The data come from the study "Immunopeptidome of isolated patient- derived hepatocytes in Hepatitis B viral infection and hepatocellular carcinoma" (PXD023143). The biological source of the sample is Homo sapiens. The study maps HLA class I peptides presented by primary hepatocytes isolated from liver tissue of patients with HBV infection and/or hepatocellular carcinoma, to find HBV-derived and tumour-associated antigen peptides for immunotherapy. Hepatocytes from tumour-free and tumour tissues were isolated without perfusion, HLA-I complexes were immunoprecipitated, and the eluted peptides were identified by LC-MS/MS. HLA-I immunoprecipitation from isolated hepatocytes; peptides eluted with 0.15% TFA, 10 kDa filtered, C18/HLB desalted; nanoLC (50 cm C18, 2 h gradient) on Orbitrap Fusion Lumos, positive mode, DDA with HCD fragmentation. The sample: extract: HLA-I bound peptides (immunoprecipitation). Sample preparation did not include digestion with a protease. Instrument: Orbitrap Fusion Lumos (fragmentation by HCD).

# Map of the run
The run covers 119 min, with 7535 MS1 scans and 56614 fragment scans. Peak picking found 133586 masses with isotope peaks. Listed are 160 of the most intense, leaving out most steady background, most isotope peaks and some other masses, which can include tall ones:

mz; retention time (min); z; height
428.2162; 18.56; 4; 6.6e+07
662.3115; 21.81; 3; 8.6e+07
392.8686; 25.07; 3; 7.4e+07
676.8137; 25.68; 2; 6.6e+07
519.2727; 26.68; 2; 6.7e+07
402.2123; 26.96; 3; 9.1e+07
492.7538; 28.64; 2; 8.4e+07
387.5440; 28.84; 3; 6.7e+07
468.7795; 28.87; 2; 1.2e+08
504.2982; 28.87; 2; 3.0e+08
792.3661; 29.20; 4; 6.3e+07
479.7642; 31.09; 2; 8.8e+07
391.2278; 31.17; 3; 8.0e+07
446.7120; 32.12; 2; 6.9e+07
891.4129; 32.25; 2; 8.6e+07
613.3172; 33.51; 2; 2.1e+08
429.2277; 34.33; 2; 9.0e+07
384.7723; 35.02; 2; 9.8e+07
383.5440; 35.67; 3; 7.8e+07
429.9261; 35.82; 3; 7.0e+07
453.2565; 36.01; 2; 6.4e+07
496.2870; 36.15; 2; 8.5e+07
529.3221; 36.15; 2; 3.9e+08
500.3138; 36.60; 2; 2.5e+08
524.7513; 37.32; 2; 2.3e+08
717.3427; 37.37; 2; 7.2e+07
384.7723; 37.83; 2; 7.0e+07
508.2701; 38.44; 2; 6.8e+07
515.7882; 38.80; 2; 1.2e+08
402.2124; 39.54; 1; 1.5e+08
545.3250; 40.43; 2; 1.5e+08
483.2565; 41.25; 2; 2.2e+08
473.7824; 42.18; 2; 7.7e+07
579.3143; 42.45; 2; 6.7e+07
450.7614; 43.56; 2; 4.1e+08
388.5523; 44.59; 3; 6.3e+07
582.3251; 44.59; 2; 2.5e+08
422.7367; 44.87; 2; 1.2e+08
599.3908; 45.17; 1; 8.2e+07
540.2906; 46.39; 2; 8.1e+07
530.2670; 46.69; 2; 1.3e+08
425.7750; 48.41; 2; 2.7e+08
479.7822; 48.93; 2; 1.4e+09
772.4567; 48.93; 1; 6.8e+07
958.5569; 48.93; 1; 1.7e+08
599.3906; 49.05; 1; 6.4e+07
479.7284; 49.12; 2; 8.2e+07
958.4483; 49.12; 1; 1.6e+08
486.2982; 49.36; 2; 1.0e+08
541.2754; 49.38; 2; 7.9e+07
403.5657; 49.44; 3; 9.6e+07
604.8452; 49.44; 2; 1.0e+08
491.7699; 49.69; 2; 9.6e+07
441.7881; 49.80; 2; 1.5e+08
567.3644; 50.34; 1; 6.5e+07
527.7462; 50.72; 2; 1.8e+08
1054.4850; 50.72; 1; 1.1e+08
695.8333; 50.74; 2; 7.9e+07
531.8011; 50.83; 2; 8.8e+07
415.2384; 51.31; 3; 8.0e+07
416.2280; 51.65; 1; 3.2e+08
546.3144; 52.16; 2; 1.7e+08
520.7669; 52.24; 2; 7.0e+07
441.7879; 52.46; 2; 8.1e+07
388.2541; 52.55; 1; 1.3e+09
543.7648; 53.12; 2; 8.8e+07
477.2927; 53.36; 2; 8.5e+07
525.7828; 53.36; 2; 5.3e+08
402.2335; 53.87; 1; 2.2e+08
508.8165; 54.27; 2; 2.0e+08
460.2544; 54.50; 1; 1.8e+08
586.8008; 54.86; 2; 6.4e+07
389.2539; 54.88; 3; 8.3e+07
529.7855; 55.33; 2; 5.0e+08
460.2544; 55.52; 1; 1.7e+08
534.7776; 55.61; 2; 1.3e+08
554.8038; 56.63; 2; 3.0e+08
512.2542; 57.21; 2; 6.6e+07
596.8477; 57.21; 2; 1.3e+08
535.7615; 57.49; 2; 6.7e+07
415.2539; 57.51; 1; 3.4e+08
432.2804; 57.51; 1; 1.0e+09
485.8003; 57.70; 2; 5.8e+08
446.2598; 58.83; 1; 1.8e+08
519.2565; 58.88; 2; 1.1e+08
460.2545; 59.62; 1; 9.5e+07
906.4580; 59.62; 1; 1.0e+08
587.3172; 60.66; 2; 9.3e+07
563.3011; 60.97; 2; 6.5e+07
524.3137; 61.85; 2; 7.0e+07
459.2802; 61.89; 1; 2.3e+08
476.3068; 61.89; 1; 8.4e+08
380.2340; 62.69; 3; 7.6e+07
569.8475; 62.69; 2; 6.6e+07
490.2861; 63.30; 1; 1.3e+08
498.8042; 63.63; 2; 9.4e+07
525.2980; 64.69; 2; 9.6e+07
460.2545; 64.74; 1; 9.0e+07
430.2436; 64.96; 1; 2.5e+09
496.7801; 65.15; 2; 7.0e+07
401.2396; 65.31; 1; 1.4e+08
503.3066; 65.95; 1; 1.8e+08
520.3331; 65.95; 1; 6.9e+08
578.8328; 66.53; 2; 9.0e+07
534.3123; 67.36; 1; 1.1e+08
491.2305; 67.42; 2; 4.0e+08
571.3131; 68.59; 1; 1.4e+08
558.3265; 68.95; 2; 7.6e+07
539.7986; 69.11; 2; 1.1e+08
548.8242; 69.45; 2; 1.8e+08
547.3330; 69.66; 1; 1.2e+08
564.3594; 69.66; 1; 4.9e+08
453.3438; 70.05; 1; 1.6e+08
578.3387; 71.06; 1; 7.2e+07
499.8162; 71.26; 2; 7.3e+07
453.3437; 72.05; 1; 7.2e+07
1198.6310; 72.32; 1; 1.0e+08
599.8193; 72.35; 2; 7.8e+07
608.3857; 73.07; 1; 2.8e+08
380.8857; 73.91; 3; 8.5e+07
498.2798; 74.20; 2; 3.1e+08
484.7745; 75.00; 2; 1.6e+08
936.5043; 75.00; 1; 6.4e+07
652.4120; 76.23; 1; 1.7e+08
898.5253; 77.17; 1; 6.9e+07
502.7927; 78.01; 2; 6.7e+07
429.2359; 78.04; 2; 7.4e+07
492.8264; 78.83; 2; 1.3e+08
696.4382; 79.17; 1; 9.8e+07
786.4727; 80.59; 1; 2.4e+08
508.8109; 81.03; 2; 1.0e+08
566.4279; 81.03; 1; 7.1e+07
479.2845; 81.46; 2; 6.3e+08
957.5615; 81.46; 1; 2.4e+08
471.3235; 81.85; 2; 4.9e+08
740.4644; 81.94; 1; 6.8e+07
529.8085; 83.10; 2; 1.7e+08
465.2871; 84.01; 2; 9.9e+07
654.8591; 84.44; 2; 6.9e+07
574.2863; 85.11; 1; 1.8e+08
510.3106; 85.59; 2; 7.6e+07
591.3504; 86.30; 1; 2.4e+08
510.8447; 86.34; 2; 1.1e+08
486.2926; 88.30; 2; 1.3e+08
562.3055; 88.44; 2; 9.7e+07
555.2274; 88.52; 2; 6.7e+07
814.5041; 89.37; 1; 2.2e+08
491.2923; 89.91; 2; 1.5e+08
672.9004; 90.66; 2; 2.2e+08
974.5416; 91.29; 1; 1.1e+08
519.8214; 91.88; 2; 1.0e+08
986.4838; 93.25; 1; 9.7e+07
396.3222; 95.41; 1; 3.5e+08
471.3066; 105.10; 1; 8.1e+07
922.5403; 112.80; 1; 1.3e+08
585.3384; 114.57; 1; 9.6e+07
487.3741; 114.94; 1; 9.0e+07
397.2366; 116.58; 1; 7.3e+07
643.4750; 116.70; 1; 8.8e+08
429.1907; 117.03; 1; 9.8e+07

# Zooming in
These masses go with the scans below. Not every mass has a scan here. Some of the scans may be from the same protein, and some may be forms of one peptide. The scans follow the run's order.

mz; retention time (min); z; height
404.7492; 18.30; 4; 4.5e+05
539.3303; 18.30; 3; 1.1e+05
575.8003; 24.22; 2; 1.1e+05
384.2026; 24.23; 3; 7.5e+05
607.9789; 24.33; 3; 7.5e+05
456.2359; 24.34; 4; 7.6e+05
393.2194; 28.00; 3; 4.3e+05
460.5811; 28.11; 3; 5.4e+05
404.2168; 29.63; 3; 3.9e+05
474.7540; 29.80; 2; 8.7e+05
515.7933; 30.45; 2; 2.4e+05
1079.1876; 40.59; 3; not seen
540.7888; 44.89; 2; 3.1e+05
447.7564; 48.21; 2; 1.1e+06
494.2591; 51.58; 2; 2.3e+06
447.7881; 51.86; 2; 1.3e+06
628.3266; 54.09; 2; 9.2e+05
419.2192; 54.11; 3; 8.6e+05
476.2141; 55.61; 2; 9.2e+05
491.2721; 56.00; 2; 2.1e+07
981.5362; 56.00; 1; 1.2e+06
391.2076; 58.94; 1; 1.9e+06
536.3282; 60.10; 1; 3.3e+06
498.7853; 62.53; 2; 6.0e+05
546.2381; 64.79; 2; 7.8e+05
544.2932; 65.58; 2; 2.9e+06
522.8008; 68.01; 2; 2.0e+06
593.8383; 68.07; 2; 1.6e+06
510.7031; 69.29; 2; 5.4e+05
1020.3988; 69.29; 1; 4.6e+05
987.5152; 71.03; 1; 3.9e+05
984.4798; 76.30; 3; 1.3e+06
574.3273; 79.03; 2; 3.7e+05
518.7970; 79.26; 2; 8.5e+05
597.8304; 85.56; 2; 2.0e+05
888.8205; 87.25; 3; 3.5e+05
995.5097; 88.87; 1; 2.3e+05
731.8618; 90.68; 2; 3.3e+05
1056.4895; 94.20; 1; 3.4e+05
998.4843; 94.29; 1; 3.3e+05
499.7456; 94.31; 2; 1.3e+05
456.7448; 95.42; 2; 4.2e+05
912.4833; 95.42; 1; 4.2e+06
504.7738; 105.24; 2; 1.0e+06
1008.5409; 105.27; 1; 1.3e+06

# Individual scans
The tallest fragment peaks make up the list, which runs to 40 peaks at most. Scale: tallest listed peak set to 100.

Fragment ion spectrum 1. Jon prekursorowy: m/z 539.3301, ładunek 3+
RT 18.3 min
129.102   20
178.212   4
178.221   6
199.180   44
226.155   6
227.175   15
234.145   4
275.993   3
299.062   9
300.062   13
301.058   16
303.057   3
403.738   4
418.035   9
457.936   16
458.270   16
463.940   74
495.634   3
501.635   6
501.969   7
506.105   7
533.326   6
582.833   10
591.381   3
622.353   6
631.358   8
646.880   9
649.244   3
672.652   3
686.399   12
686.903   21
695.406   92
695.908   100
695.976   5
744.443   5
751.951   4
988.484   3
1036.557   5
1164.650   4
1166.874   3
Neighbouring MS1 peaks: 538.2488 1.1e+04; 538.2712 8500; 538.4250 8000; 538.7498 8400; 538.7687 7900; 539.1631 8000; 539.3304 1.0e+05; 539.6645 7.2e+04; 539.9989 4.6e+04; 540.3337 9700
Assignments: 234.145 y2 +SK; 591.381 y5 +KTK; 403.738 y7²⁺ +SQ; 1036.557 y9 +TE; 1164.650 y10 +K; 582.833 y10²⁺; 646.880 y11²⁺ +K; 695.406 y12²⁺ +P; 463.940 y12³⁺; 751.951 y13²⁺ +L; 501.635 y13³⁺; 227.175 b2 +LL; 129.102 y1-H2O; 686.399 y12-H2O²⁺; 199.180 a2; 533.326 p-H2O³⁺; 501.969 y13³⁺+i; 695.908 y12²⁺+i
Candidate: LLPKKTESQKTKSK
ID confidence: 0.99
Protein: Histone H2A.J (H2AJ, Q9BTM1)

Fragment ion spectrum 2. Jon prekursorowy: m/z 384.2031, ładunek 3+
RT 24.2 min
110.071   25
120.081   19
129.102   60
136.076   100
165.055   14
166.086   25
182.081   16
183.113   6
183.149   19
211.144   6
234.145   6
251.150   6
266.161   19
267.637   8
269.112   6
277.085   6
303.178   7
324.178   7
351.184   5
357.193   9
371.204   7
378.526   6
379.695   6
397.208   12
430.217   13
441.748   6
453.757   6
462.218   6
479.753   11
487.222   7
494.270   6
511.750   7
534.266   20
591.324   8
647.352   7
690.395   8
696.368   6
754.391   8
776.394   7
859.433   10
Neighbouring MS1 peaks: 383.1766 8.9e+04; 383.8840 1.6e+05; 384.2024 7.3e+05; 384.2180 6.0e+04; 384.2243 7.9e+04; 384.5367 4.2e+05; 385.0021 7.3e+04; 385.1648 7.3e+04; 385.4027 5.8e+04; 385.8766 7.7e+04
Assignments: 182.081 y1 +Y; 269.112 y2 +S; 397.208 y3 +K; 534.266 y4 +H; 267.637 y4²⁺; 647.352 y5 +L; 324.178 y5²⁺; 776.394 y6 +E; 462.218 y7²⁺ +M[Oxidation]; 511.750 y8²⁺ +V; 754.391 b6; 441.748 b7²⁺ +K; 379.695 y6-H2O²⁺; 859.433 y7-CH4SO; 430.217 y7-CH4SO²⁺; 479.753 y8-CH4SO²⁺; 211.144 b2-NH3; 357.193 b3-H2O; 487.222 b4-NH3; 690.395 b6-CH4SO; 378.526 p-NH3³⁺; 251.150 int. LH; 266.161 int. HK; 277.085 int. M[Oxidation]E; 110.071 H immonium; 136.076 Y immonium
Candidate: KVM[Oxidation]ELHKSY
ID confidence: 0.90
Alternative assignments: KVM[Oxidation]EIHSKY - 0.10
Protein: Protein 4.1 (EPB41, P11171)

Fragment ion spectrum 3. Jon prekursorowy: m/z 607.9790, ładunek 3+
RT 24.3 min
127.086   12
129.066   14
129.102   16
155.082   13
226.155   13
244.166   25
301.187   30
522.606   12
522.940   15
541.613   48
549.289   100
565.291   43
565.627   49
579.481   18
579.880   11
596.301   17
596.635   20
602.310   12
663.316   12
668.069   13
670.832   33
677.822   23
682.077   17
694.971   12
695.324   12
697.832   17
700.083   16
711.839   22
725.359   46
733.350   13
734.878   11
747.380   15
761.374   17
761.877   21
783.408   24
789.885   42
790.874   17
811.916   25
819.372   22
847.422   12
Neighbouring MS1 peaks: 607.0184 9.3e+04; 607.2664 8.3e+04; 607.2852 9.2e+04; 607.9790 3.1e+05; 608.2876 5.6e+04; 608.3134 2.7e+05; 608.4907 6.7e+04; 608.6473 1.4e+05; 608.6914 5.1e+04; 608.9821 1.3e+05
Assignments: 244.166 y2 +PK; 301.187 y3 +G; 783.408 y17²⁺; 811.916 y18²⁺ +G; 541.613 y18³⁺; 565.291 y19³⁺ +A; 129.066 b2 +GA; 711.839 b17²⁺; 761.374 b18²⁺ +V; 789.885 b19²⁺ +G; 129.102 y1-H2O; 226.155 y2-H2O; 602.310 p-NH3³⁺; 565.627 y19³⁺+i; 761.877 b18²⁺+i
Candidate: GAAGEPGPHGPPGVPGSVGPK
ID confidence: 0.90
Protein: Collagen alpha-1(XVII) chain (COL17A1, Q9UMD9)

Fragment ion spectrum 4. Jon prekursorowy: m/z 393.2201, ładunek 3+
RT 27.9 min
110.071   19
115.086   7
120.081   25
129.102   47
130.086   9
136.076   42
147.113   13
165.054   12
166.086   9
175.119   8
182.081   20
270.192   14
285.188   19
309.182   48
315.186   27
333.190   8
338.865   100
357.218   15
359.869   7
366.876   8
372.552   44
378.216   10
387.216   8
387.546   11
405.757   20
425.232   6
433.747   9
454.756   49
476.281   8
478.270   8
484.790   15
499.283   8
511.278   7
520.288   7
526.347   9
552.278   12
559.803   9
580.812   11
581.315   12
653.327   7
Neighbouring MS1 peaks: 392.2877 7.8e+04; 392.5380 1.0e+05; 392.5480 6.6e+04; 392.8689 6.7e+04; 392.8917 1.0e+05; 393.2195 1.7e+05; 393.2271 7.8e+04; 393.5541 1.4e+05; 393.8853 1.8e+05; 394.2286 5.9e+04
Assignments: 182.081 y1 +Y; 511.278 y8²⁺; 270.192 b2 +RL; 405.757 b6²⁺; 454.756 b7-NH3²⁺; 387.216 p-H2O³⁺; 387.546 p-NH3³⁺; 136.076 Y immonium
Candidate: RLVRERDAY
ID confidence: 0.99
Protein: Transcription factor Maf (MAF, O75444)

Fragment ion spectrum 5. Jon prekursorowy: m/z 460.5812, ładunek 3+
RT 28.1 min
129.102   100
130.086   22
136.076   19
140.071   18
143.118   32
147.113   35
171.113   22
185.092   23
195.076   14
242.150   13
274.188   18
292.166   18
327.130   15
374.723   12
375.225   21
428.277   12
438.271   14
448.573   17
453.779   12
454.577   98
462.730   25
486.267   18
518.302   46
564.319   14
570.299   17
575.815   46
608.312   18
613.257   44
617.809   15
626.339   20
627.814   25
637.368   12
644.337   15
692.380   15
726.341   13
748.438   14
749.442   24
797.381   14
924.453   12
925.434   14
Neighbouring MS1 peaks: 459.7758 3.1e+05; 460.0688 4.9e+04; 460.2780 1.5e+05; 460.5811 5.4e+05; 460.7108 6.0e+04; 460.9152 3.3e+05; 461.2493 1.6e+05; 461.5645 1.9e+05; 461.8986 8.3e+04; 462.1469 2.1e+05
Assignments: 147.113 y1 +K; 438.271 y3 +YK; 637.368 y5 +AQ; 453.779 y7²⁺ +RL; 518.302 y8²⁺ +E; 575.815 y9²⁺ +D; 626.339 y10²⁺ +T; 129.102 y1-H2O; 130.086 y1-NH3; 327.130 b3-H2O; 613.257 b5-NH3; 726.341 b6-NH3; 797.381 b7-NH3; 924.453 b8-H2O; 925.434 b8-NH3; 462.730 b8-H2O²⁺; 608.312 b10-H2O²⁺; 454.577 p-H2O³⁺; 292.166 int. YK; 136.076 Y immonium
Candidate: QTDERLAQYKK
ID confidence: 0.99
Protein: WD repeat and FYVE domain-containing protein 3 (WDFY3, Q8IZQ1)

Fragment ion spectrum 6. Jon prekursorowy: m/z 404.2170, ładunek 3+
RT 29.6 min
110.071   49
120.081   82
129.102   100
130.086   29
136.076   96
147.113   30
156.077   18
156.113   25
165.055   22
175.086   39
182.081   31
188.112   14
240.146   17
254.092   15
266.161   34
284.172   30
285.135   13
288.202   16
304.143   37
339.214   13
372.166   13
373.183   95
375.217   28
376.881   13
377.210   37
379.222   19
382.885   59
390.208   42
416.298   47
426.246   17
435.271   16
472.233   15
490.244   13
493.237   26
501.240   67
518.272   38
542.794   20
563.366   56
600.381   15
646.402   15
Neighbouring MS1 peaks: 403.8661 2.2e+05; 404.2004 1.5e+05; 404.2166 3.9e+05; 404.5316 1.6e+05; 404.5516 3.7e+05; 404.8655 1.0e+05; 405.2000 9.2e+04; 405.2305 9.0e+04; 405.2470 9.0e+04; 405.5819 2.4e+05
Assignments: 147.113 y1 +K; 416.298 y3 +LR; 563.366 y4 +F; 373.183 b3 +RTD; 501.240 b4 +Q; 129.102 y1-H2O; 130.086 y1-NH3; 646.402 y5-CH4SO; 240.146 b2-H2O; 382.885 p-CH4SO³⁺; 120.081 F immonium
Candidate: RTDQM[Oxidation]FLRK
ID confidence: 0.99
Protein: Protein phosphatase 1F (PPM1F, P49593)

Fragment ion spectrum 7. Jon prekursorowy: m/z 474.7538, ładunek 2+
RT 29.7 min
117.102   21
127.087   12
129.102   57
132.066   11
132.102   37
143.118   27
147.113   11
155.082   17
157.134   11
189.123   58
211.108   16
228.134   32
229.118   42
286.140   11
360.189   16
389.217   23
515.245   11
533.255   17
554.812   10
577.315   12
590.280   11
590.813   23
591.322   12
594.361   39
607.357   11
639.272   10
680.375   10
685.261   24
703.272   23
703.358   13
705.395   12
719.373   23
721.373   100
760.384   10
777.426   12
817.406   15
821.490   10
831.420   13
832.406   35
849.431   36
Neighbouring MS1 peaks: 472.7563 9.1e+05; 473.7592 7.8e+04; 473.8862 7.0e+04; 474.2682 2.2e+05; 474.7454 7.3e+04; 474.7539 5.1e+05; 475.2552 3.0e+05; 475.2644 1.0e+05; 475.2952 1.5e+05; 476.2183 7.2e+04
Assignments: 132.102 y1 +L; 189.123 y2 +G; 721.373 y7; 849.431 y8 +Q; 228.134 b2 +VQ; 760.384 b7; 817.406 b8 +G; 703.358 y7-H2O; 831.420 y8-H2O; 832.406 y8-NH3; 211.108 b2-NH3
Candidate: VQKSTSEGL
ID confidence: 0.99
Protein: Utrophin (UTRN, P46939)

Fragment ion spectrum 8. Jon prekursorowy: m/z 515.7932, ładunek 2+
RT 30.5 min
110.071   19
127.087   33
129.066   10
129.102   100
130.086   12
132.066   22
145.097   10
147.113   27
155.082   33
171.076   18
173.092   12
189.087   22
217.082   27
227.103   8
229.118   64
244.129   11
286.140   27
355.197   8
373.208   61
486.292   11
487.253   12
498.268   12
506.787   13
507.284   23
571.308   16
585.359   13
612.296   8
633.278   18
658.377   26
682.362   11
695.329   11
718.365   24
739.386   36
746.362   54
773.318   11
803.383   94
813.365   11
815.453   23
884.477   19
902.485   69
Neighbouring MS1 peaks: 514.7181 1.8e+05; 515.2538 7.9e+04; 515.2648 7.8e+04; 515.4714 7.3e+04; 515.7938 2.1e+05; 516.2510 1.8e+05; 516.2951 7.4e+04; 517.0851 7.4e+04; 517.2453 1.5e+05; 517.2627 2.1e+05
Assignments: 147.113 y1 +K; 373.208 y3 +PE; 486.292 y4 +L; 585.359 y5 +V; 815.453 y7 +TE; 902.485 y8 +S; 658.377 b6; 884.477 b8 +PE; 129.102 y1-H2O; 130.086 y1-NH3; 355.197 y3-H2O; 506.787 p-H2O²⁺; 507.284 p-NH3²⁺
Candidate: KSTEVLPEK
ID confidence: 0.99
Protein: Utrophin (UTRN, P46939)

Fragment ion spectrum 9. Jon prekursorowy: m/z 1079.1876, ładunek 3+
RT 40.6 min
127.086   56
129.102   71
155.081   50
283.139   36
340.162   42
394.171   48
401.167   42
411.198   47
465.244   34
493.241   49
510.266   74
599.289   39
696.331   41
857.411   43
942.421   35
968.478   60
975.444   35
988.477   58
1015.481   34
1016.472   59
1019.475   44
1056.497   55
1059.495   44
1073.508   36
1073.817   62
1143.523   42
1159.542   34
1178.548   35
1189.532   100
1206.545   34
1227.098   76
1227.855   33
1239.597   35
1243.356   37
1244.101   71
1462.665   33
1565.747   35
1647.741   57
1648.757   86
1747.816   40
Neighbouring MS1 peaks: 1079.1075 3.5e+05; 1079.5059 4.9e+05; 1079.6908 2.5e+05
Assignments: none
Candidate: unassigned

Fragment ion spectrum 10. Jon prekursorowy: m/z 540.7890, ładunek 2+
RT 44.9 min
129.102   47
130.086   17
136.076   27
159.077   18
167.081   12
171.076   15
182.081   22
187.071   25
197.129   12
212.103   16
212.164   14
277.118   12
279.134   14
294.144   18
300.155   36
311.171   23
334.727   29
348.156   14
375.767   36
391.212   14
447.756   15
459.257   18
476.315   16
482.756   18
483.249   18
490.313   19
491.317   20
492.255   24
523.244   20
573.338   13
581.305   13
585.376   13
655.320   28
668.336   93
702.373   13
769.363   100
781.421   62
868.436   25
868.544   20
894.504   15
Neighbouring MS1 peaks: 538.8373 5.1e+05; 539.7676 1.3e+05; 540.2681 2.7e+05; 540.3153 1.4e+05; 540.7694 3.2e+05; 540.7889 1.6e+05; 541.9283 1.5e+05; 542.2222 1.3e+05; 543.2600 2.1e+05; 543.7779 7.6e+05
Assignments: 182.081 y1 +Y; 581.305 y4 +KDR; 668.336 y5 +S; 781.421 y6 +L; 391.212 y6²⁺; 894.504 y7 +L; 447.756 y7²⁺; 187.071 b2 +DA; 300.155 b3 +L; 159.077 a2; 136.076 Y immonium
Candidate: DALLSKDRY
ID confidence: 0.80
Alternative assignments: GEILSDRKY - 0.20
Protein: DmX-like protein 2 (DMXL2, Q8TDJ6), if the peptide is right

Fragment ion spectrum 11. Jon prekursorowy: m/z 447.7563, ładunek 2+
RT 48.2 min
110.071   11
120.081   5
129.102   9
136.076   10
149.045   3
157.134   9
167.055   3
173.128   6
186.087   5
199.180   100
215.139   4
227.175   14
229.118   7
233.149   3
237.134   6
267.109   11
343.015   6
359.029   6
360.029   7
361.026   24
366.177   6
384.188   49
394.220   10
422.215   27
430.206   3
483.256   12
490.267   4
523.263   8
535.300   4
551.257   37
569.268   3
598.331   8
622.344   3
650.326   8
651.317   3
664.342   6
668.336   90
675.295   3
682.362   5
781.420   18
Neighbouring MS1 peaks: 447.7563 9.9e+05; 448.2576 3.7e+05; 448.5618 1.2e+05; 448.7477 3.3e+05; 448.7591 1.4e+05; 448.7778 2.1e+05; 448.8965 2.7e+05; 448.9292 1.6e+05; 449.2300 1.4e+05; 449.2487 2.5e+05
Assignments: 384.188 y3 +HEV; 483.256 y4 +V; 668.336 y6 +GQ; 781.420 y7 +I; 227.175 b2 +LI; 229.118 y2-H2O; 366.177 y3-H2O; 650.326 y6-H2O; 199.180 a2; 186.087 int. GQ; 237.134 int. VH; 267.109 int. HE; 422.215 int. GQVH; 110.071 H immonium
Candidate: LIGQVHEV
ID confidence: 0.98
Protein: Protein furry homolog (FRY, Q5TBA9)

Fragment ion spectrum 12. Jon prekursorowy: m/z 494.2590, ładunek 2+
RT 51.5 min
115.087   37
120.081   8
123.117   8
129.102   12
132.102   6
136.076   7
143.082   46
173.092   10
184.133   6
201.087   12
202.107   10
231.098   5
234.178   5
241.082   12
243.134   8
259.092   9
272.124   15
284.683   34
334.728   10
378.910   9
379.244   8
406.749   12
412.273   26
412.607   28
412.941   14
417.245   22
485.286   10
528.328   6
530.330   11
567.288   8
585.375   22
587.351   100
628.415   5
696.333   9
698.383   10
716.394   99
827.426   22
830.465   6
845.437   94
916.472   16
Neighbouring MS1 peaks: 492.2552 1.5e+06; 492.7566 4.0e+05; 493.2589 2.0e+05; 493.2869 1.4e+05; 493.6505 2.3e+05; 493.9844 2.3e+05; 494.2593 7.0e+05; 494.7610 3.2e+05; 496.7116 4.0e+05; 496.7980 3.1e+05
Assignments: 132.102 y1 +L; 417.245 y3 +RE; 530.330 y4 +L; 587.351 y5 +G; 716.394 y6 +E; 845.437 y7 +E; 916.472 y8 +A; 143.082 b2 +AA; 272.124 b3 +E; 243.134 y2-H2O; 698.383 y6-H2O; 827.426 y7-H2O; 115.087 a2; 173.092 int. AE-CO; 201.087 int. AE; 231.098 int. EE-CO; 241.082 int. EE-H2O; 259.092 int. EE
Candidate: AAEEGLREL
ID confidence: 0.99
Protein: Death-associated protein kinase 3 (DAPK3, O43293)

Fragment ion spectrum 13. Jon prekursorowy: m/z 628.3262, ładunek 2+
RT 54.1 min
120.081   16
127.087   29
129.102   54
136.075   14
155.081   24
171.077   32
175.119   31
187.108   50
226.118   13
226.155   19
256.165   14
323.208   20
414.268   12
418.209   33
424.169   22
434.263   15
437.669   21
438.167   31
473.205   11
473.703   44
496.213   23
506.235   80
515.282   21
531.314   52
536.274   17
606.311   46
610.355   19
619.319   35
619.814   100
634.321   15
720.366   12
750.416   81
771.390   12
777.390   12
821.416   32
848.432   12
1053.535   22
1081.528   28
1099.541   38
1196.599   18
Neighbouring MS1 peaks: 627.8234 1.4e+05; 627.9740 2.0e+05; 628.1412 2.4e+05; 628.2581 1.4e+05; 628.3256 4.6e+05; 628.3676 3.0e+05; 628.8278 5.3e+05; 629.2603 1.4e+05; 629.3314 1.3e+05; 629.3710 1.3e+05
Assignments: 175.119 y1 +R; 750.416 y6; 1099.541 y9 +SFD; 506.235 b4; 619.319 b5 +L; 720.366 b6 +T; 821.416 b7 +T; 1081.528 b9 +PY; 418.209 y3-NH3; 1053.535 a9; 619.814 p-NH3²⁺; 120.081 F immonium; 136.075 Y immonium
Candidate: RSFDLTTPYR
ID confidence: 0.99
Protein: Arf-GAP with Rho-GAP domain, ANK repeat and PH domain-containing protein 1 (ARAP1, Q96P48)

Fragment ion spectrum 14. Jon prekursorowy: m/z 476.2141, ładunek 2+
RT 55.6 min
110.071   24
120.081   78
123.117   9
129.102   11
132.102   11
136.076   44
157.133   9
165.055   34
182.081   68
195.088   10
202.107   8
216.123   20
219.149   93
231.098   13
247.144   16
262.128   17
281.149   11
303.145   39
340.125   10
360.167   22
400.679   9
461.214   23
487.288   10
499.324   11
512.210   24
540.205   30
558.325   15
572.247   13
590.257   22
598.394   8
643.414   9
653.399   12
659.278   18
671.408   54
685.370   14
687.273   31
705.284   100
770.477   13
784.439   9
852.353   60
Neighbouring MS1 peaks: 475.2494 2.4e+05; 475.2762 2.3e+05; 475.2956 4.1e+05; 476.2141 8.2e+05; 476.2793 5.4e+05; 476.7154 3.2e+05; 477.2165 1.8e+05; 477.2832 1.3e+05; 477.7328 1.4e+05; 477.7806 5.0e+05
Assignments: 303.145 y2 +HF; 360.167 y3 +G; 461.214 y4 +T; 590.257 y5 +E; 705.284 y6 +D; 852.353 y7 +F; 247.144 b2 +VF; 572.247 y5-H2O; 687.273 y6-H2O; 219.149 a2; 195.088 int. GH; 231.098 int. ET; 110.071 H immonium; 120.081 F immonium
Candidate: VFDETGHF
ID confidence: 0.99
Protein: Peptidylprolyl isomerase domain and WD repeat-containing protein 1 (PPWD1, Q96BP3)

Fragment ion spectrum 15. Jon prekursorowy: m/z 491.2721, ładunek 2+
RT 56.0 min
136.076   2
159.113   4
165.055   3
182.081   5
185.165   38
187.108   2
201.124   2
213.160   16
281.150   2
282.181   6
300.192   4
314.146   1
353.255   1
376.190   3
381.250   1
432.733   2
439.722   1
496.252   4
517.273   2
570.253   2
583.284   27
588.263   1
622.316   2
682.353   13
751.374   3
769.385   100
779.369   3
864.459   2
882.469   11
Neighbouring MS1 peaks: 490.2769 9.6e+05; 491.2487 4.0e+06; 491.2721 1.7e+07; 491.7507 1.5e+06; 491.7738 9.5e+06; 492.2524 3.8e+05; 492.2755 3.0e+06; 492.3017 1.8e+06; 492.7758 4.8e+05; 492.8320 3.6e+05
Assignments: 496.252 y4; 583.284 y5 +S; 682.353 y6 +V; 769.385 y7 +S; 882.469 y8 +L; 213.160 b2 +VL; 300.192 b3 +S; 751.374 y7-H2O; 376.190 y7-H2O²⁺; 864.459 y8-H2O; 432.733 y8-H2O²⁺; 282.181 b3-H2O; 381.250 b4-H2O; 185.165 a2; 159.113 int. SV-CO; 187.108 int. SV; 201.124 int. LS
Candidate: VLSVSSRSF
ID confidence: 0.99
Protein: Serum amyloid A-2 protein (SAA2, P0DJI9)

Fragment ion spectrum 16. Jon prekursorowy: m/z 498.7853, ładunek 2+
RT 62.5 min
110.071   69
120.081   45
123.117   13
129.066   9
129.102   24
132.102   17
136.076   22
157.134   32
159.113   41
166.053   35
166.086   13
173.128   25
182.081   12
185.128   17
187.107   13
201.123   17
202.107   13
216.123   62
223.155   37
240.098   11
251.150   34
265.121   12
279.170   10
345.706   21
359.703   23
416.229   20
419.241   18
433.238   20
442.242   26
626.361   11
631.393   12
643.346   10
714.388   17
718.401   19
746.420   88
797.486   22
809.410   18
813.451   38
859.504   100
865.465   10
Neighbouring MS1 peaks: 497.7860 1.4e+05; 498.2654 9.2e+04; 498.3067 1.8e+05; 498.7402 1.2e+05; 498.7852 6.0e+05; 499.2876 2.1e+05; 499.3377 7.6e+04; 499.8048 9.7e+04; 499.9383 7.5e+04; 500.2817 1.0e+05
Assignments: 132.102 y1 +L; 279.170 y2 +F; 631.393 y5 +RPV; 746.420 y6 +D; 859.504 y7 +L; 251.150 b2 +HL; 718.401 b6; 359.703 b6²⁺; 865.465 b7 +F; 433.238 b7²⁺; 223.155 a2; 110.071 H immonium; 120.081 F immonium
Candidate: HLDRPVFL
ID confidence: 0.99
Protein: Parafibromin (CDC73, Q6P1J9)

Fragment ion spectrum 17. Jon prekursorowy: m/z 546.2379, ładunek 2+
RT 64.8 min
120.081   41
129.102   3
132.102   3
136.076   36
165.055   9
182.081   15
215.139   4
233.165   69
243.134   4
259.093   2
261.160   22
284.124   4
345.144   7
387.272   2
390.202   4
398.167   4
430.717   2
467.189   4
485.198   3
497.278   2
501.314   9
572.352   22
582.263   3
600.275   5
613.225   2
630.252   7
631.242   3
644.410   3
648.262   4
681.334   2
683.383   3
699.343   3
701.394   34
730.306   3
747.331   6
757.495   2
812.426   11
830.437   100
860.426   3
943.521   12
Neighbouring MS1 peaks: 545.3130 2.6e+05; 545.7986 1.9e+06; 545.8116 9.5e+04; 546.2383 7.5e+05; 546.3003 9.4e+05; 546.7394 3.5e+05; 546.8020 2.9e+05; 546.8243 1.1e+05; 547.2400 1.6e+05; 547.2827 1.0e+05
Assignments: 182.081 y1 +Y; 345.144 y2 +Y; 398.167 b4; 485.198 b5 +S; 648.262 b6 +Y; 747.331 b7 +V; 467.189 b5-H2O; 630.252 b6-H2O; 730.306 b7-NH3; 136.076 Y immonium
Candidate: NPDASYVYY
ID confidence: 0.99
Protein: Phosphoserine aminotransferase (PSAT1, Q9Y617)
Likely co-fragmented peptide: FLEEANRVL, charge 2, m/z 545.80; its peaks: 132.102 y1; 261.160 b2; 387.272 y3; 390.202 b3; 501.314 y4; 572.352 y5; 701.394 y6; 830.437 y7; 860.426 b7; 943.521 y8

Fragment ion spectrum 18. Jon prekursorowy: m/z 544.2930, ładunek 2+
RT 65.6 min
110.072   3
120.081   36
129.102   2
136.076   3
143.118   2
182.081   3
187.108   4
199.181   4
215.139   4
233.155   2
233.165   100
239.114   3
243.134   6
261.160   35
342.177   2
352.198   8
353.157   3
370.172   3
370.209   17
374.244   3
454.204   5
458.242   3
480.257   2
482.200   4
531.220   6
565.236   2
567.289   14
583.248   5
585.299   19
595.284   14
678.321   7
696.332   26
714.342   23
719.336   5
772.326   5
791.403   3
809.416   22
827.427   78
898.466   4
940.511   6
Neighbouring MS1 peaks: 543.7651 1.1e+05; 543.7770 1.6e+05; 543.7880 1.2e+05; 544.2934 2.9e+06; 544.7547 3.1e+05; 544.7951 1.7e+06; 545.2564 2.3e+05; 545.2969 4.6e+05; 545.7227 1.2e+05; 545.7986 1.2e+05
Assignments: 370.209 y3 +HTL; 585.299 y5 +SQ; 714.342 y6 +E; 827.427 y7 +L; 940.511 y8 +I; 261.160 b2 +FI; 374.244 b3 +L; 215.139 y2-H2O; 352.198 y3-H2O; 480.257 y4-H2O; 567.289 y5-H2O; 696.332 y6-H2O; 809.416 y7-H2O; 233.165 a2; 239.114 int. HT; 243.134 int. LE; 353.157 int. SQH; 454.204 int. SQHT; 482.200 int. ESQH; 110.072 H immonium; 120.081 F immonium
Candidate: FILESQHTL
ID confidence: 0.99
Protein: WD repeat and FYVE domain-containing protein 3 (WDFY3, Q8IZQ1)

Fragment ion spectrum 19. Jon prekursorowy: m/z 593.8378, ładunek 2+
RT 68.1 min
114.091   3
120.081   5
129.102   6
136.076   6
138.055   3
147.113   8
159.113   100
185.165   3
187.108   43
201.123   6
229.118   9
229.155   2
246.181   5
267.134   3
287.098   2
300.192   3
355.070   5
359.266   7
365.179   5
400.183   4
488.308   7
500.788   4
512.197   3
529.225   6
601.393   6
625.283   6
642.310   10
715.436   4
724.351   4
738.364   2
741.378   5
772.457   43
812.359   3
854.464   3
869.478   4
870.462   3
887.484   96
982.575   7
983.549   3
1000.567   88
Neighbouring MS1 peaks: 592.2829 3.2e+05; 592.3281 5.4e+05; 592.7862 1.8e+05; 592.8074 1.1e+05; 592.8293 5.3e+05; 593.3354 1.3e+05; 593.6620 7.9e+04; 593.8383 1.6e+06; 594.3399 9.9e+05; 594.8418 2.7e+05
Assignments: 147.113 y1 +K; 246.181 y2 +V; 359.266 y3 +L; 488.308 y4 +E; 601.393 y5 +L; 715.436 y6 +N; 772.457 y7 +G; 887.484 y8 +D; 1000.567 y9 +I; 500.788 y9²⁺; 187.108 b2 +SV; 300.192 b3 +I; 129.102 y1-H2O; 229.155 y2-NH3; 869.478 y8-H2O; 870.462 y8-NH3; 983.549 y9-NH3; 159.113 a2; 201.123 int. ID-CO; 229.118 int. ID; 287.098 int. DGN; 400.183 int. IDGN
Candidate: SVIDGNLELVK
ID confidence: 0.99
Protein: Notch-regulated ankyrin repeat-containing protein (NRARP, Q7Z6K4)

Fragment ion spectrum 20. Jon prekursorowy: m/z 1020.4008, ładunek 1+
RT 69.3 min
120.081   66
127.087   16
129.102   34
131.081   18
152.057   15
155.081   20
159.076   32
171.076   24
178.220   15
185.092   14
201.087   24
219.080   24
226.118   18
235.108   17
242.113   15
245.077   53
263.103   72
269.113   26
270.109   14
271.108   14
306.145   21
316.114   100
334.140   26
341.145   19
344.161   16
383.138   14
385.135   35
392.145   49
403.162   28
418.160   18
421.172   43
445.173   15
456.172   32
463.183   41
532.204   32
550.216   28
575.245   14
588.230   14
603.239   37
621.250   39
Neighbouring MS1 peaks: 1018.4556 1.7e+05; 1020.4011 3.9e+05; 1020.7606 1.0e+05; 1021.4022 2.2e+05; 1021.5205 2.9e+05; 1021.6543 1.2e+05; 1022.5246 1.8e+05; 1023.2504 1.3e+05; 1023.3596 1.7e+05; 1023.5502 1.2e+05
Assignments: 269.113 y2 +SY; 159.076 b2 +SA; 306.145 b3 +F; 421.172 b4 +D; 550.216 b5 +E; 621.250 b6 +A; 403.162 b4-H2O; 532.204 b5-H2O; 603.239 b6-H2O; 131.081 a2; 316.114 int. DEA; 334.140 int. AFD; 392.145 int. FDE; 463.183 int. AFDE; 120.081 F immonium
Candidate: SAFDEAMSY
ID confidence: 0.99
Protein: Mediator of RNA polymerase II transcription subunit 6 (MED6, O75586)

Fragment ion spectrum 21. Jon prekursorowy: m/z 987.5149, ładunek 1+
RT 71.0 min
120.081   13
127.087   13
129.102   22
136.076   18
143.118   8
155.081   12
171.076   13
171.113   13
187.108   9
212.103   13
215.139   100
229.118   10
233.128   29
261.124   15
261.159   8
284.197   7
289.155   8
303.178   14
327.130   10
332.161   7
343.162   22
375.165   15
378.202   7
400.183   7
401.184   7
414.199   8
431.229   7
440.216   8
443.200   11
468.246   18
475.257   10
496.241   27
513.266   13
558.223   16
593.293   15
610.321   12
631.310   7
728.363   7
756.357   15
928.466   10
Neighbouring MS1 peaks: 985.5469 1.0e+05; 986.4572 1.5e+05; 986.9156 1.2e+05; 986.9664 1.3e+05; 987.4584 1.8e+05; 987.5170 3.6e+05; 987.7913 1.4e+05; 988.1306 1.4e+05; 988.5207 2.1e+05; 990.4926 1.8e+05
Assignments: 215.139 y2 +PV; 378.202 y3 +Y; 475.257 y4 +P; 171.113 b2 +AV; 284.197 b3 +L; 513.266 b5 +DN; 610.321 b6 +P; 496.241 b5-NH3; 593.293 b6-NH3; 756.357 b7-NH3; 143.118 a2; 212.103 int. NP; 229.118 int. LD; 233.128 int. PY-CO; 261.124 int. PY; 327.130 int. DNP; 343.162 int. LDN; 375.165 int. NPY; 440.216 int. LDNP; 136.076 Y immonium
Candidate: AVLDNPYPV
ID confidence: 0.99
Protein: Glutathione synthetase (GSS, P48637)

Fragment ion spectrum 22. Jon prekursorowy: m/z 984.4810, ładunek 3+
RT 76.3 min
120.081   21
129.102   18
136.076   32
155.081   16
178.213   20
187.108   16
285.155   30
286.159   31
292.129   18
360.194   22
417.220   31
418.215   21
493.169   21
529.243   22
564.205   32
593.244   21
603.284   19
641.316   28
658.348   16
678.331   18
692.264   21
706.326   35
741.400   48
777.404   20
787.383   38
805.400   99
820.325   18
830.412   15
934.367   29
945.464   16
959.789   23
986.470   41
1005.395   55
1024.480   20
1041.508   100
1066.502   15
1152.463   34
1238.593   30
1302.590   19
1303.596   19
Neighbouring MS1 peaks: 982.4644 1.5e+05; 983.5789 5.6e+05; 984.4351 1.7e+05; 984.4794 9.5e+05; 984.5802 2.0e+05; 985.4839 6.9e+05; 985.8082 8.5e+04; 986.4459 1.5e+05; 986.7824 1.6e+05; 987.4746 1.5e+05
Assignments: none
Candidate: unidentified

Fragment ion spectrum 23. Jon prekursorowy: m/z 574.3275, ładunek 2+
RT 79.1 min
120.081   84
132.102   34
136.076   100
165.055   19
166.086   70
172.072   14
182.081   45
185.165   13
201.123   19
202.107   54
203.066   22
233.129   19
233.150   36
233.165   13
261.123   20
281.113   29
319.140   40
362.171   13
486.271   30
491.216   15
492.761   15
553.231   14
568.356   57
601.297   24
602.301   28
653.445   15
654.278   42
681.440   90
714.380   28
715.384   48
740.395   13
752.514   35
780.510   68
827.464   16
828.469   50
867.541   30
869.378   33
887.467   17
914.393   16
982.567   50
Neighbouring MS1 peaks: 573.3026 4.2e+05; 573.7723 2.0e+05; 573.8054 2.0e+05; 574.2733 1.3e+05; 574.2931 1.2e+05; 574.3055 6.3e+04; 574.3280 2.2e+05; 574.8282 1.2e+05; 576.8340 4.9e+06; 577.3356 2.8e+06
Assignments: 166.086 y1 +F; 281.113 y2 +D; 568.356 b5; 681.440 b6 +I; 780.510 b7 +V; 867.541 b8 +S; 982.567 b9 +D; 653.445 a6; 752.514 a7; 120.081 F immonium
Candidate: RQLGIIVSDF
ID confidence: 0.99
Protein: Mediator of RNA polymerase II transcription subunit 10 (MED10, Q9BTT4)
Likely co-fragmented peptide: TPYEYPYTL, charge 2, m/z 573.77; its peaks: 132.102 y1; 233.150 y2; 362.171 b3; 491.216 b4; 654.278 b5; 914.393 b7

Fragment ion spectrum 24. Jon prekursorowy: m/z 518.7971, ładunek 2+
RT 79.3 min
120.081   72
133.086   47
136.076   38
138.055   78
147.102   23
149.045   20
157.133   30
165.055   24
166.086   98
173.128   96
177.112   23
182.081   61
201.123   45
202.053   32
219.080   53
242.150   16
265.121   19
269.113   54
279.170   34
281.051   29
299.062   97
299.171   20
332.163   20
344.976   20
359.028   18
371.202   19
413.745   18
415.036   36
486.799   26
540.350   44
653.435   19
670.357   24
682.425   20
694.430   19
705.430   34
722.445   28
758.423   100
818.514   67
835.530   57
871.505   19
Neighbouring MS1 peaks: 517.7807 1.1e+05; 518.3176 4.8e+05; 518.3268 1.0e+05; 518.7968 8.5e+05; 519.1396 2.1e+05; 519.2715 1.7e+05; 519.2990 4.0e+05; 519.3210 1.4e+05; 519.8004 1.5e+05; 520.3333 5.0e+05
Assignments: 166.086 y1 +F; 279.170 y2 +L; 705.430 y6; 818.514 y7 +I; 219.080 b2 +AM[Oxidation]; 332.163 b3 +I; 758.423 b7; 871.505 b8 +L; 694.430 b7-CH4SO; 371.202 b7-NH3²⁺; 486.799 p-CH4SO²⁺; 299.171 int. IGQ; 120.081 F immonium
Candidate: AM[Oxidation]IKIGQLF
ID confidence: 0.99
Protein: Platelet glycoprotein V (GP5, P40197)

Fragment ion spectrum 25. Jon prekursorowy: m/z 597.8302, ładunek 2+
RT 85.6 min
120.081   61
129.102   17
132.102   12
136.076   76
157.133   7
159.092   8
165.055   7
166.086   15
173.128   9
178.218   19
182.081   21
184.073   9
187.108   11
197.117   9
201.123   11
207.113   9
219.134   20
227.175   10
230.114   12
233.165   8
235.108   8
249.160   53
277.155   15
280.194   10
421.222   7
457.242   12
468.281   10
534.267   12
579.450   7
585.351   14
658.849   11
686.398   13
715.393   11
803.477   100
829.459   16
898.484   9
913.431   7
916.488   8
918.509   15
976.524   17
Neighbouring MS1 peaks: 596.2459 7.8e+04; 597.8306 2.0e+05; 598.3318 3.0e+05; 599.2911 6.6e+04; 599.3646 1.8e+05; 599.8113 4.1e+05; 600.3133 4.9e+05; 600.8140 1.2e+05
Assignments: 219.134 y2 +TV; 803.477 y7; 918.509 y8 +D; 277.155 b2 +YL; 829.459 b7; 976.524 b8 +F; 201.123 y2-H2O; 249.160 a2; 585.351 int. PRLAF; 686.398 int. PRLAFT; 120.081 F immonium; 136.076 Y immonium
Candidate: YLDPRLAFTV
ID confidence: 0.85
Alternative assignments: none of these - 0.15
Protein: WW domain-containing oxidoreductase (WWOX, Q9NZC7)

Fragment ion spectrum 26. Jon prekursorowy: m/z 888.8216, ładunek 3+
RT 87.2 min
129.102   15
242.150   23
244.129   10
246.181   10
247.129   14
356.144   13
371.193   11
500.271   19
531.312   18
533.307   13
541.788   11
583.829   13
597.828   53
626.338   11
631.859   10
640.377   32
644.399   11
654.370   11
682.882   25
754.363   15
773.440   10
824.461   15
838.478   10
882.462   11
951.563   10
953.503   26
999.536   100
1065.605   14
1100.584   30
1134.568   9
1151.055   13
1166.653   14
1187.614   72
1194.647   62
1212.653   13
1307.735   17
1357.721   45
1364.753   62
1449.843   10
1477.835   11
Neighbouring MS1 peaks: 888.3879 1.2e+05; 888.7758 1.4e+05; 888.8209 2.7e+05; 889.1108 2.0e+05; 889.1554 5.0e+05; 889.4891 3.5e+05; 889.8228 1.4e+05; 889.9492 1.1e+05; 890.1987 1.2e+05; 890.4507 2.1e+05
Assignments: 246.181 y2 +KV; 531.312 y5 +GLD; 644.399 y6 +L; 773.440 y7 +E; 999.536 y9 +PE; 500.271 y9²⁺; 1100.584 y10 +T; 1187.614 y11 +S; 1357.721 y13 +GI; 242.150 b2 +IQ; 371.193 b3 +E; 640.377 b5 +LR; 838.478 b7 +PT; 951.563 b8 +L; 1065.605 b9 +N; 533.307 b9²⁺; 1194.647 b10 +E; 597.828 b10²⁺; 1307.735 b11 +L; 654.370 b11²⁺; 1364.753 b12 +G; 682.882 b12²⁺; 1477.835 b13 +I; 541.788 y10-H2O²⁺; 824.461 b15-H2O²⁺; 1166.653 a10; 1449.843 a13; 244.129 int. DK; 356.144 int. PEE
Candidate: IQELRPTLNELGISTPEELGLDKV
ID confidence: 0.99
Protein: Cytochrome c oxidase subunit 5A, mitochondrial (COX5A, P20674)

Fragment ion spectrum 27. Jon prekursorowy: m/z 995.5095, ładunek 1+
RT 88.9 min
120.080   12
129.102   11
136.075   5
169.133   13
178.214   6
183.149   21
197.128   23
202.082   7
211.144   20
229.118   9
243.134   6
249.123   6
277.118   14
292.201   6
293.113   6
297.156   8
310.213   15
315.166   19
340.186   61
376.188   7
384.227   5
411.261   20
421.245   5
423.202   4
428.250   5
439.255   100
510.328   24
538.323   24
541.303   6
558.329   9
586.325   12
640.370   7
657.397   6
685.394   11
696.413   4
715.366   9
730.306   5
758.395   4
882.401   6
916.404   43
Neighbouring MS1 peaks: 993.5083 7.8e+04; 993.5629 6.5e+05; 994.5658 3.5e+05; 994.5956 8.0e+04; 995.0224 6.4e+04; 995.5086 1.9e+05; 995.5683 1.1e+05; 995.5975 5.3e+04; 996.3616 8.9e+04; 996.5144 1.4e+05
Assignments: 197.128 b2 +VP; 310.213 b3 +L; 439.255 b4 +E; 538.323 b5 +V; 685.394 b6 +F; 293.113 y2-H2O; 421.245 b4-H2O; 169.133 a2; 411.261 a4; 510.328 a5; 657.397 a6; 340.186 int. PLE; 376.188 int. EVF; 586.325 int. PLEVF; 715.366 int. PLEVFE; 120.080 F immonium; 136.075 Y immonium
Candidate: VPLEVFEY
ID confidence: 0.98
Protein: Mediator of RNA polymerase II transcription subunit 10 (MED10, Q9BTT4)

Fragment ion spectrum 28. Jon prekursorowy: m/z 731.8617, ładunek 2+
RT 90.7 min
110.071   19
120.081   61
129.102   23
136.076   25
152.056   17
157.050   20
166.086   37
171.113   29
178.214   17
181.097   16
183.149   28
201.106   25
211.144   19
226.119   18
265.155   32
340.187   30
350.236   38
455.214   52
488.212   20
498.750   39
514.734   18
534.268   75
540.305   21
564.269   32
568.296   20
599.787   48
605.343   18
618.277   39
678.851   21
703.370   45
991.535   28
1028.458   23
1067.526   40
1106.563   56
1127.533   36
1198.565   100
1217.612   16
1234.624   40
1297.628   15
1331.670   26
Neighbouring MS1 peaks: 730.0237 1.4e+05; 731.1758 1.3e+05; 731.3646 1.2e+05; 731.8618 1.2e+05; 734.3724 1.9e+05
Assignments: 166.086 y1 +F; 265.155 y2 +V; 991.535 y8; 1106.563 y9 +D; 1234.624 y10 +Q; 1331.670 y11 +P; 1028.458 b8; 514.734 b8²⁺; 1127.533 b9 +V; 564.269 b9²⁺; 1198.565 b10 +A; 599.787 b10²⁺; 1297.628 b11 +V; 201.106 a2; 171.113 int. VA; 226.119 int. PQ; 120.081 F immonium
Candidate: MPQDWDRVVAVF
ID confidence: 0.99
Protein: Parafibromin (CDC73, Q6P1J9)

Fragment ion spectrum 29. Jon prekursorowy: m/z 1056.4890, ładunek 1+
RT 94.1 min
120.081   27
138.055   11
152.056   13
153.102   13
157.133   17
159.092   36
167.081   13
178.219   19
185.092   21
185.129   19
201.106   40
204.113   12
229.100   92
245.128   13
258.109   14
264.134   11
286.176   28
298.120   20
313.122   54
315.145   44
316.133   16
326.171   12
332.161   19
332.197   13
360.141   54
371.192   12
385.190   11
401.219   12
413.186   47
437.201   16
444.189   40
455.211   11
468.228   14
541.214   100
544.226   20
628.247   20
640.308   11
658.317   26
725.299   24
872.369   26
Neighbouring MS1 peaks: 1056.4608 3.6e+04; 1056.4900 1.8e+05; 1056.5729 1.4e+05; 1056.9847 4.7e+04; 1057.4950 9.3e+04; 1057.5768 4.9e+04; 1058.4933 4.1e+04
Assignments: 313.122 y2 +MY; 541.214 y4 +PM; 628.247 y5 +S; 725.299 y6 +P; 872.369 y7 +F; 185.129 b2 +AI; 332.197 b3 +F; 157.133 a2; 298.120 int. SPM-H2O; 316.133 int. SPM; 332.161 int. FPS; 360.141 int. PMM; 413.186 int. PSPM; 544.226 int. PSPMM; 120.081 F immonium
Candidate: AIFPSPMMY
ID confidence: 0.99
Protein: Bifunctional 3'-phosphoadenosine 5'-phosphosulfate synthase 1 (PAPSS1, O43252)

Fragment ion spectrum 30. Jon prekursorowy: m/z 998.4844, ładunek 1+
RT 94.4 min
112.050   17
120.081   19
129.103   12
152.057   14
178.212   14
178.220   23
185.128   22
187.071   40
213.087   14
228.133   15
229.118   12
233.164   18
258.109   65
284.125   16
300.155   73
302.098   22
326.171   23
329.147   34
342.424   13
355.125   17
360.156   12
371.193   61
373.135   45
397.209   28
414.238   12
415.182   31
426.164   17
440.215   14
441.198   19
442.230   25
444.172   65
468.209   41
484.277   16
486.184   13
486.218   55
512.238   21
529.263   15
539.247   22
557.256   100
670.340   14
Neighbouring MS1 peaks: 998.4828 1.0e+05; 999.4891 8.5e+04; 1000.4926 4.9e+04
Assignments: 329.147 y2 +FY; 442.230 y3 +L; 187.071 b2 +DA; 300.155 b3 +L; 415.182 b4 +D; 486.218 b5 +A; 557.256 b6 +A; 670.340 b7 +L; 468.209 b5-H2O; 539.247 b6-H2O; 529.263 a6; 185.128 int. AL; 229.118 int. LD; 258.109 int. DAA; 371.193 int. ALDA; 120.081 F immonium
Candidate: DALDAALFY
ID confidence: 0.99
Protein: DmX-like protein 2 (DMXL2, Q8TDJ6)

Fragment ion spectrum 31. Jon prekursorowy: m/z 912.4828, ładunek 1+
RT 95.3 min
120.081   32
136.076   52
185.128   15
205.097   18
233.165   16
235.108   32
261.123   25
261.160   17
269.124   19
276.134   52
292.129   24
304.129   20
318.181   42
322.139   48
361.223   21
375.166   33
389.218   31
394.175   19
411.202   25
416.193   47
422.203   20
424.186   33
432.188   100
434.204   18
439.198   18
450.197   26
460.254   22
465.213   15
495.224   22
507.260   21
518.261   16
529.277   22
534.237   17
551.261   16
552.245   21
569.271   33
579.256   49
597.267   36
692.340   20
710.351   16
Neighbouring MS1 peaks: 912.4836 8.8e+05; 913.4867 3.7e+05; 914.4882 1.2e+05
Assignments: 322.139 b3 +SAY; 450.197 b5 +AG; 597.267 b6 +F; 710.351 b7 +L; 185.128 y2-H2O; 375.166 b4-H2O; 432.188 b5-H2O; 579.256 b6-H2O; 692.340 b7-H2O; 422.203 a5; 569.271 a6; 276.134 int. AGF; 292.129 int. YAG; 318.181 int. GFL; 389.218 int. AGFL; 439.198 int. YAGF; 120.081 F immonium; 136.076 Y immonium
Candidate: SAYAGFLAL
ID confidence: 0.90
Protein: ADP-dependent glucokinase (ADPGK, Q9BRR6)

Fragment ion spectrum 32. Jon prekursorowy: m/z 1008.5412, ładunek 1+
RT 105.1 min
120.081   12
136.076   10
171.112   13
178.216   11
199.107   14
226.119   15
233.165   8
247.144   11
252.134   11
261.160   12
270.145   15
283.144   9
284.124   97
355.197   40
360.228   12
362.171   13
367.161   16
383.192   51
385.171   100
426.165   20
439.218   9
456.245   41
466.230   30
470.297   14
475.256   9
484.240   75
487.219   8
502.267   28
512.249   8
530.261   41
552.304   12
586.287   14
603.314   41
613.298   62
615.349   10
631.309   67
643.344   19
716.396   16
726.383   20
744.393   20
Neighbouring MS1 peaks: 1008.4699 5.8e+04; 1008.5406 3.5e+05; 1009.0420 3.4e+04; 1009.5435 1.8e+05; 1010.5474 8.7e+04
Assignments: 199.107 b2 +TP; 270.145 b3 +A; 385.171 b4 +D; 484.240 b5 +V; 631.309 b6 +F; 744.393 b7 +I; 247.144 y2-H2O; 360.228 y3-H2O; 367.161 b4-H2O; 466.230 b5-H2O; 613.298 b6-H2O; 726.383 b7-H2O; 171.112 a2; 456.245 a5; 603.314 a6; 716.396 a7; 233.165 int. FI-CO; 261.160 int. FI; 284.124 int. PAD; 362.171 int. DVF; 383.192 int. PADV; 475.256 int. DVFI; 530.261 int. PADVF; 643.344 int. PADVFI; 120.081 F immonium
Candidate: TPADVFIVF
ID confidence: 0.99
Protein: RNA-binding protein RO60 (RO60, P10155)

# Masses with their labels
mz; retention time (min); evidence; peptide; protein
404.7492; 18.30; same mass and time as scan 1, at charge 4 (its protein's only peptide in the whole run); LLPKKTESQKTKSK; H2AJ (rests on one peptide)
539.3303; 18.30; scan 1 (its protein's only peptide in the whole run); LLPKKTESQKTKSK; H2AJ (rests on one peptide)
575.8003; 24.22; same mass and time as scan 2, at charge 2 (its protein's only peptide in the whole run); KVM[Oxidation]ELHKSY; EPB41 (rests on one peptide)
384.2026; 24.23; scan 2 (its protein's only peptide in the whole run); KVM[Oxidation]ELHKSY; EPB41 (rests on one peptide)
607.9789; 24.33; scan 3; GAAGEPGPHGPPGVPGSVGPK; COL17A1
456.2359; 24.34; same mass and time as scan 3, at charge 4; GAAGEPGPHGPPGVPGSVGPK; COL17A1
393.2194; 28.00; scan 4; RLVRERDAY; MAF
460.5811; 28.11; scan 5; QTDERLAQYKK; WDFY3
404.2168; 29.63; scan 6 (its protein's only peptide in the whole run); RTDQM[Oxidation]FLRK; PPM1F (rests on one peptide)
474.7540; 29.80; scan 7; VQKSTSEGL; UTRN
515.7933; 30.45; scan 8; KSTEVLPEK; UTRN
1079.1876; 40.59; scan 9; unknown; -
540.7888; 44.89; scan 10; DALLSKDRY (uncertain); DMXL2, if the peptide is right
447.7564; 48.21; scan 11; LIGQVHEV; FRY
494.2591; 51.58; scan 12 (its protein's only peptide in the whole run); AAEEGLREL; DAPK3 (rests on one peptide)
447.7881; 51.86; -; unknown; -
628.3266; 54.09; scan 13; RSFDLTTPYR; ARAP1
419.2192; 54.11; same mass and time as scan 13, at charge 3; RSFDLTTPYR; ARAP1
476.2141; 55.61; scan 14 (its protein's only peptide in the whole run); VFDETGHF; PPWD1 (rests on one peptide)
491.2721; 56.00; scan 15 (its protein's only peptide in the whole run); VLSVSSRSF; SAA2 (rests on one peptide)
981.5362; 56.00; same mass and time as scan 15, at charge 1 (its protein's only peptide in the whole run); VLSVSSRSF; SAA2 (rests on one peptide)
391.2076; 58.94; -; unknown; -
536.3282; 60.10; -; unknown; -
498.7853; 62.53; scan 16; HLDRPVFL; CDC73
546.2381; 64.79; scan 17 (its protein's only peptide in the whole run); NPDASYVYY; PSAT1 (rests on one peptide)
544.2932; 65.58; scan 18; FILESQHTL; WDFY3
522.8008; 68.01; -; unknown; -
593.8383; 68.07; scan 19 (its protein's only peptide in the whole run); SVIDGNLELVK; NRARP (rests on one peptide)
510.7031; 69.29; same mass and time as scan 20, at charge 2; SAFDEAMSY; MED6
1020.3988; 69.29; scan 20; SAFDEAMSY; MED6
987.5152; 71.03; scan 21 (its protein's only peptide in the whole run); AVLDNPYPV; GSS (rests on one peptide)
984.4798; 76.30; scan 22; unknown; -
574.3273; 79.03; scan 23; RQLGIIVSDF; MED10
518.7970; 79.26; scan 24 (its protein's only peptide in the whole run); AM[Oxidation]IKIGQLF; GP5 (rests on one peptide)
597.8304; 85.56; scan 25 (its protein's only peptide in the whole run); YLDPRLAFTV; WWOX (rests on one peptide)
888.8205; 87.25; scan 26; IQELRPTLNELGISTPEELGLDKV; COX5A
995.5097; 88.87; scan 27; VPLEVFEY; MED10
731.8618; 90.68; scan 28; MPQDWDRVVAVF; CDC73
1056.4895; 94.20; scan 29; AIFPSPMMY; PAPSS1
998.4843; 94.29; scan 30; DALDAALFY; DMXL2
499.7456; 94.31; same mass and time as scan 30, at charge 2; DALDAALFY; DMXL2
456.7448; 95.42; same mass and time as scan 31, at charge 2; SAYAGFLAL; ADPGK
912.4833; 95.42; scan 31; SAYAGFLAL; ADPGK
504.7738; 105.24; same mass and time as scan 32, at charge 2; TPADVFIVF; RO60
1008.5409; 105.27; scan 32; TPADVFIVF; RO60

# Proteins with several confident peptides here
- Scans 5 and 18: 2 peptides of WD repeat and FYVE domain-containing protein 3 (WDFY3, Q8IZQ1). These scans cover residues 419-427 and 2759-2769 of its 3526 residues.
- Scans 7 and 8: 2 peptides of Utrophin (UTRN, P46939). These scans cover residues 1257-1265 and 1568-1576 of its 3433 residues.
- Scans 16 and 28: 2 peptides of Parafibromin (CDC73, Q6P1J9). These scans cover residues 435-446 and 505-512 of its 531 residues.
- Scans 23 and 27: 2 peptides of Mediator of RNA polymerase II transcription subunit 10 (MED10, Q9BTT4). These scans cover residues 20-29 and 63-70 of its 135 residues.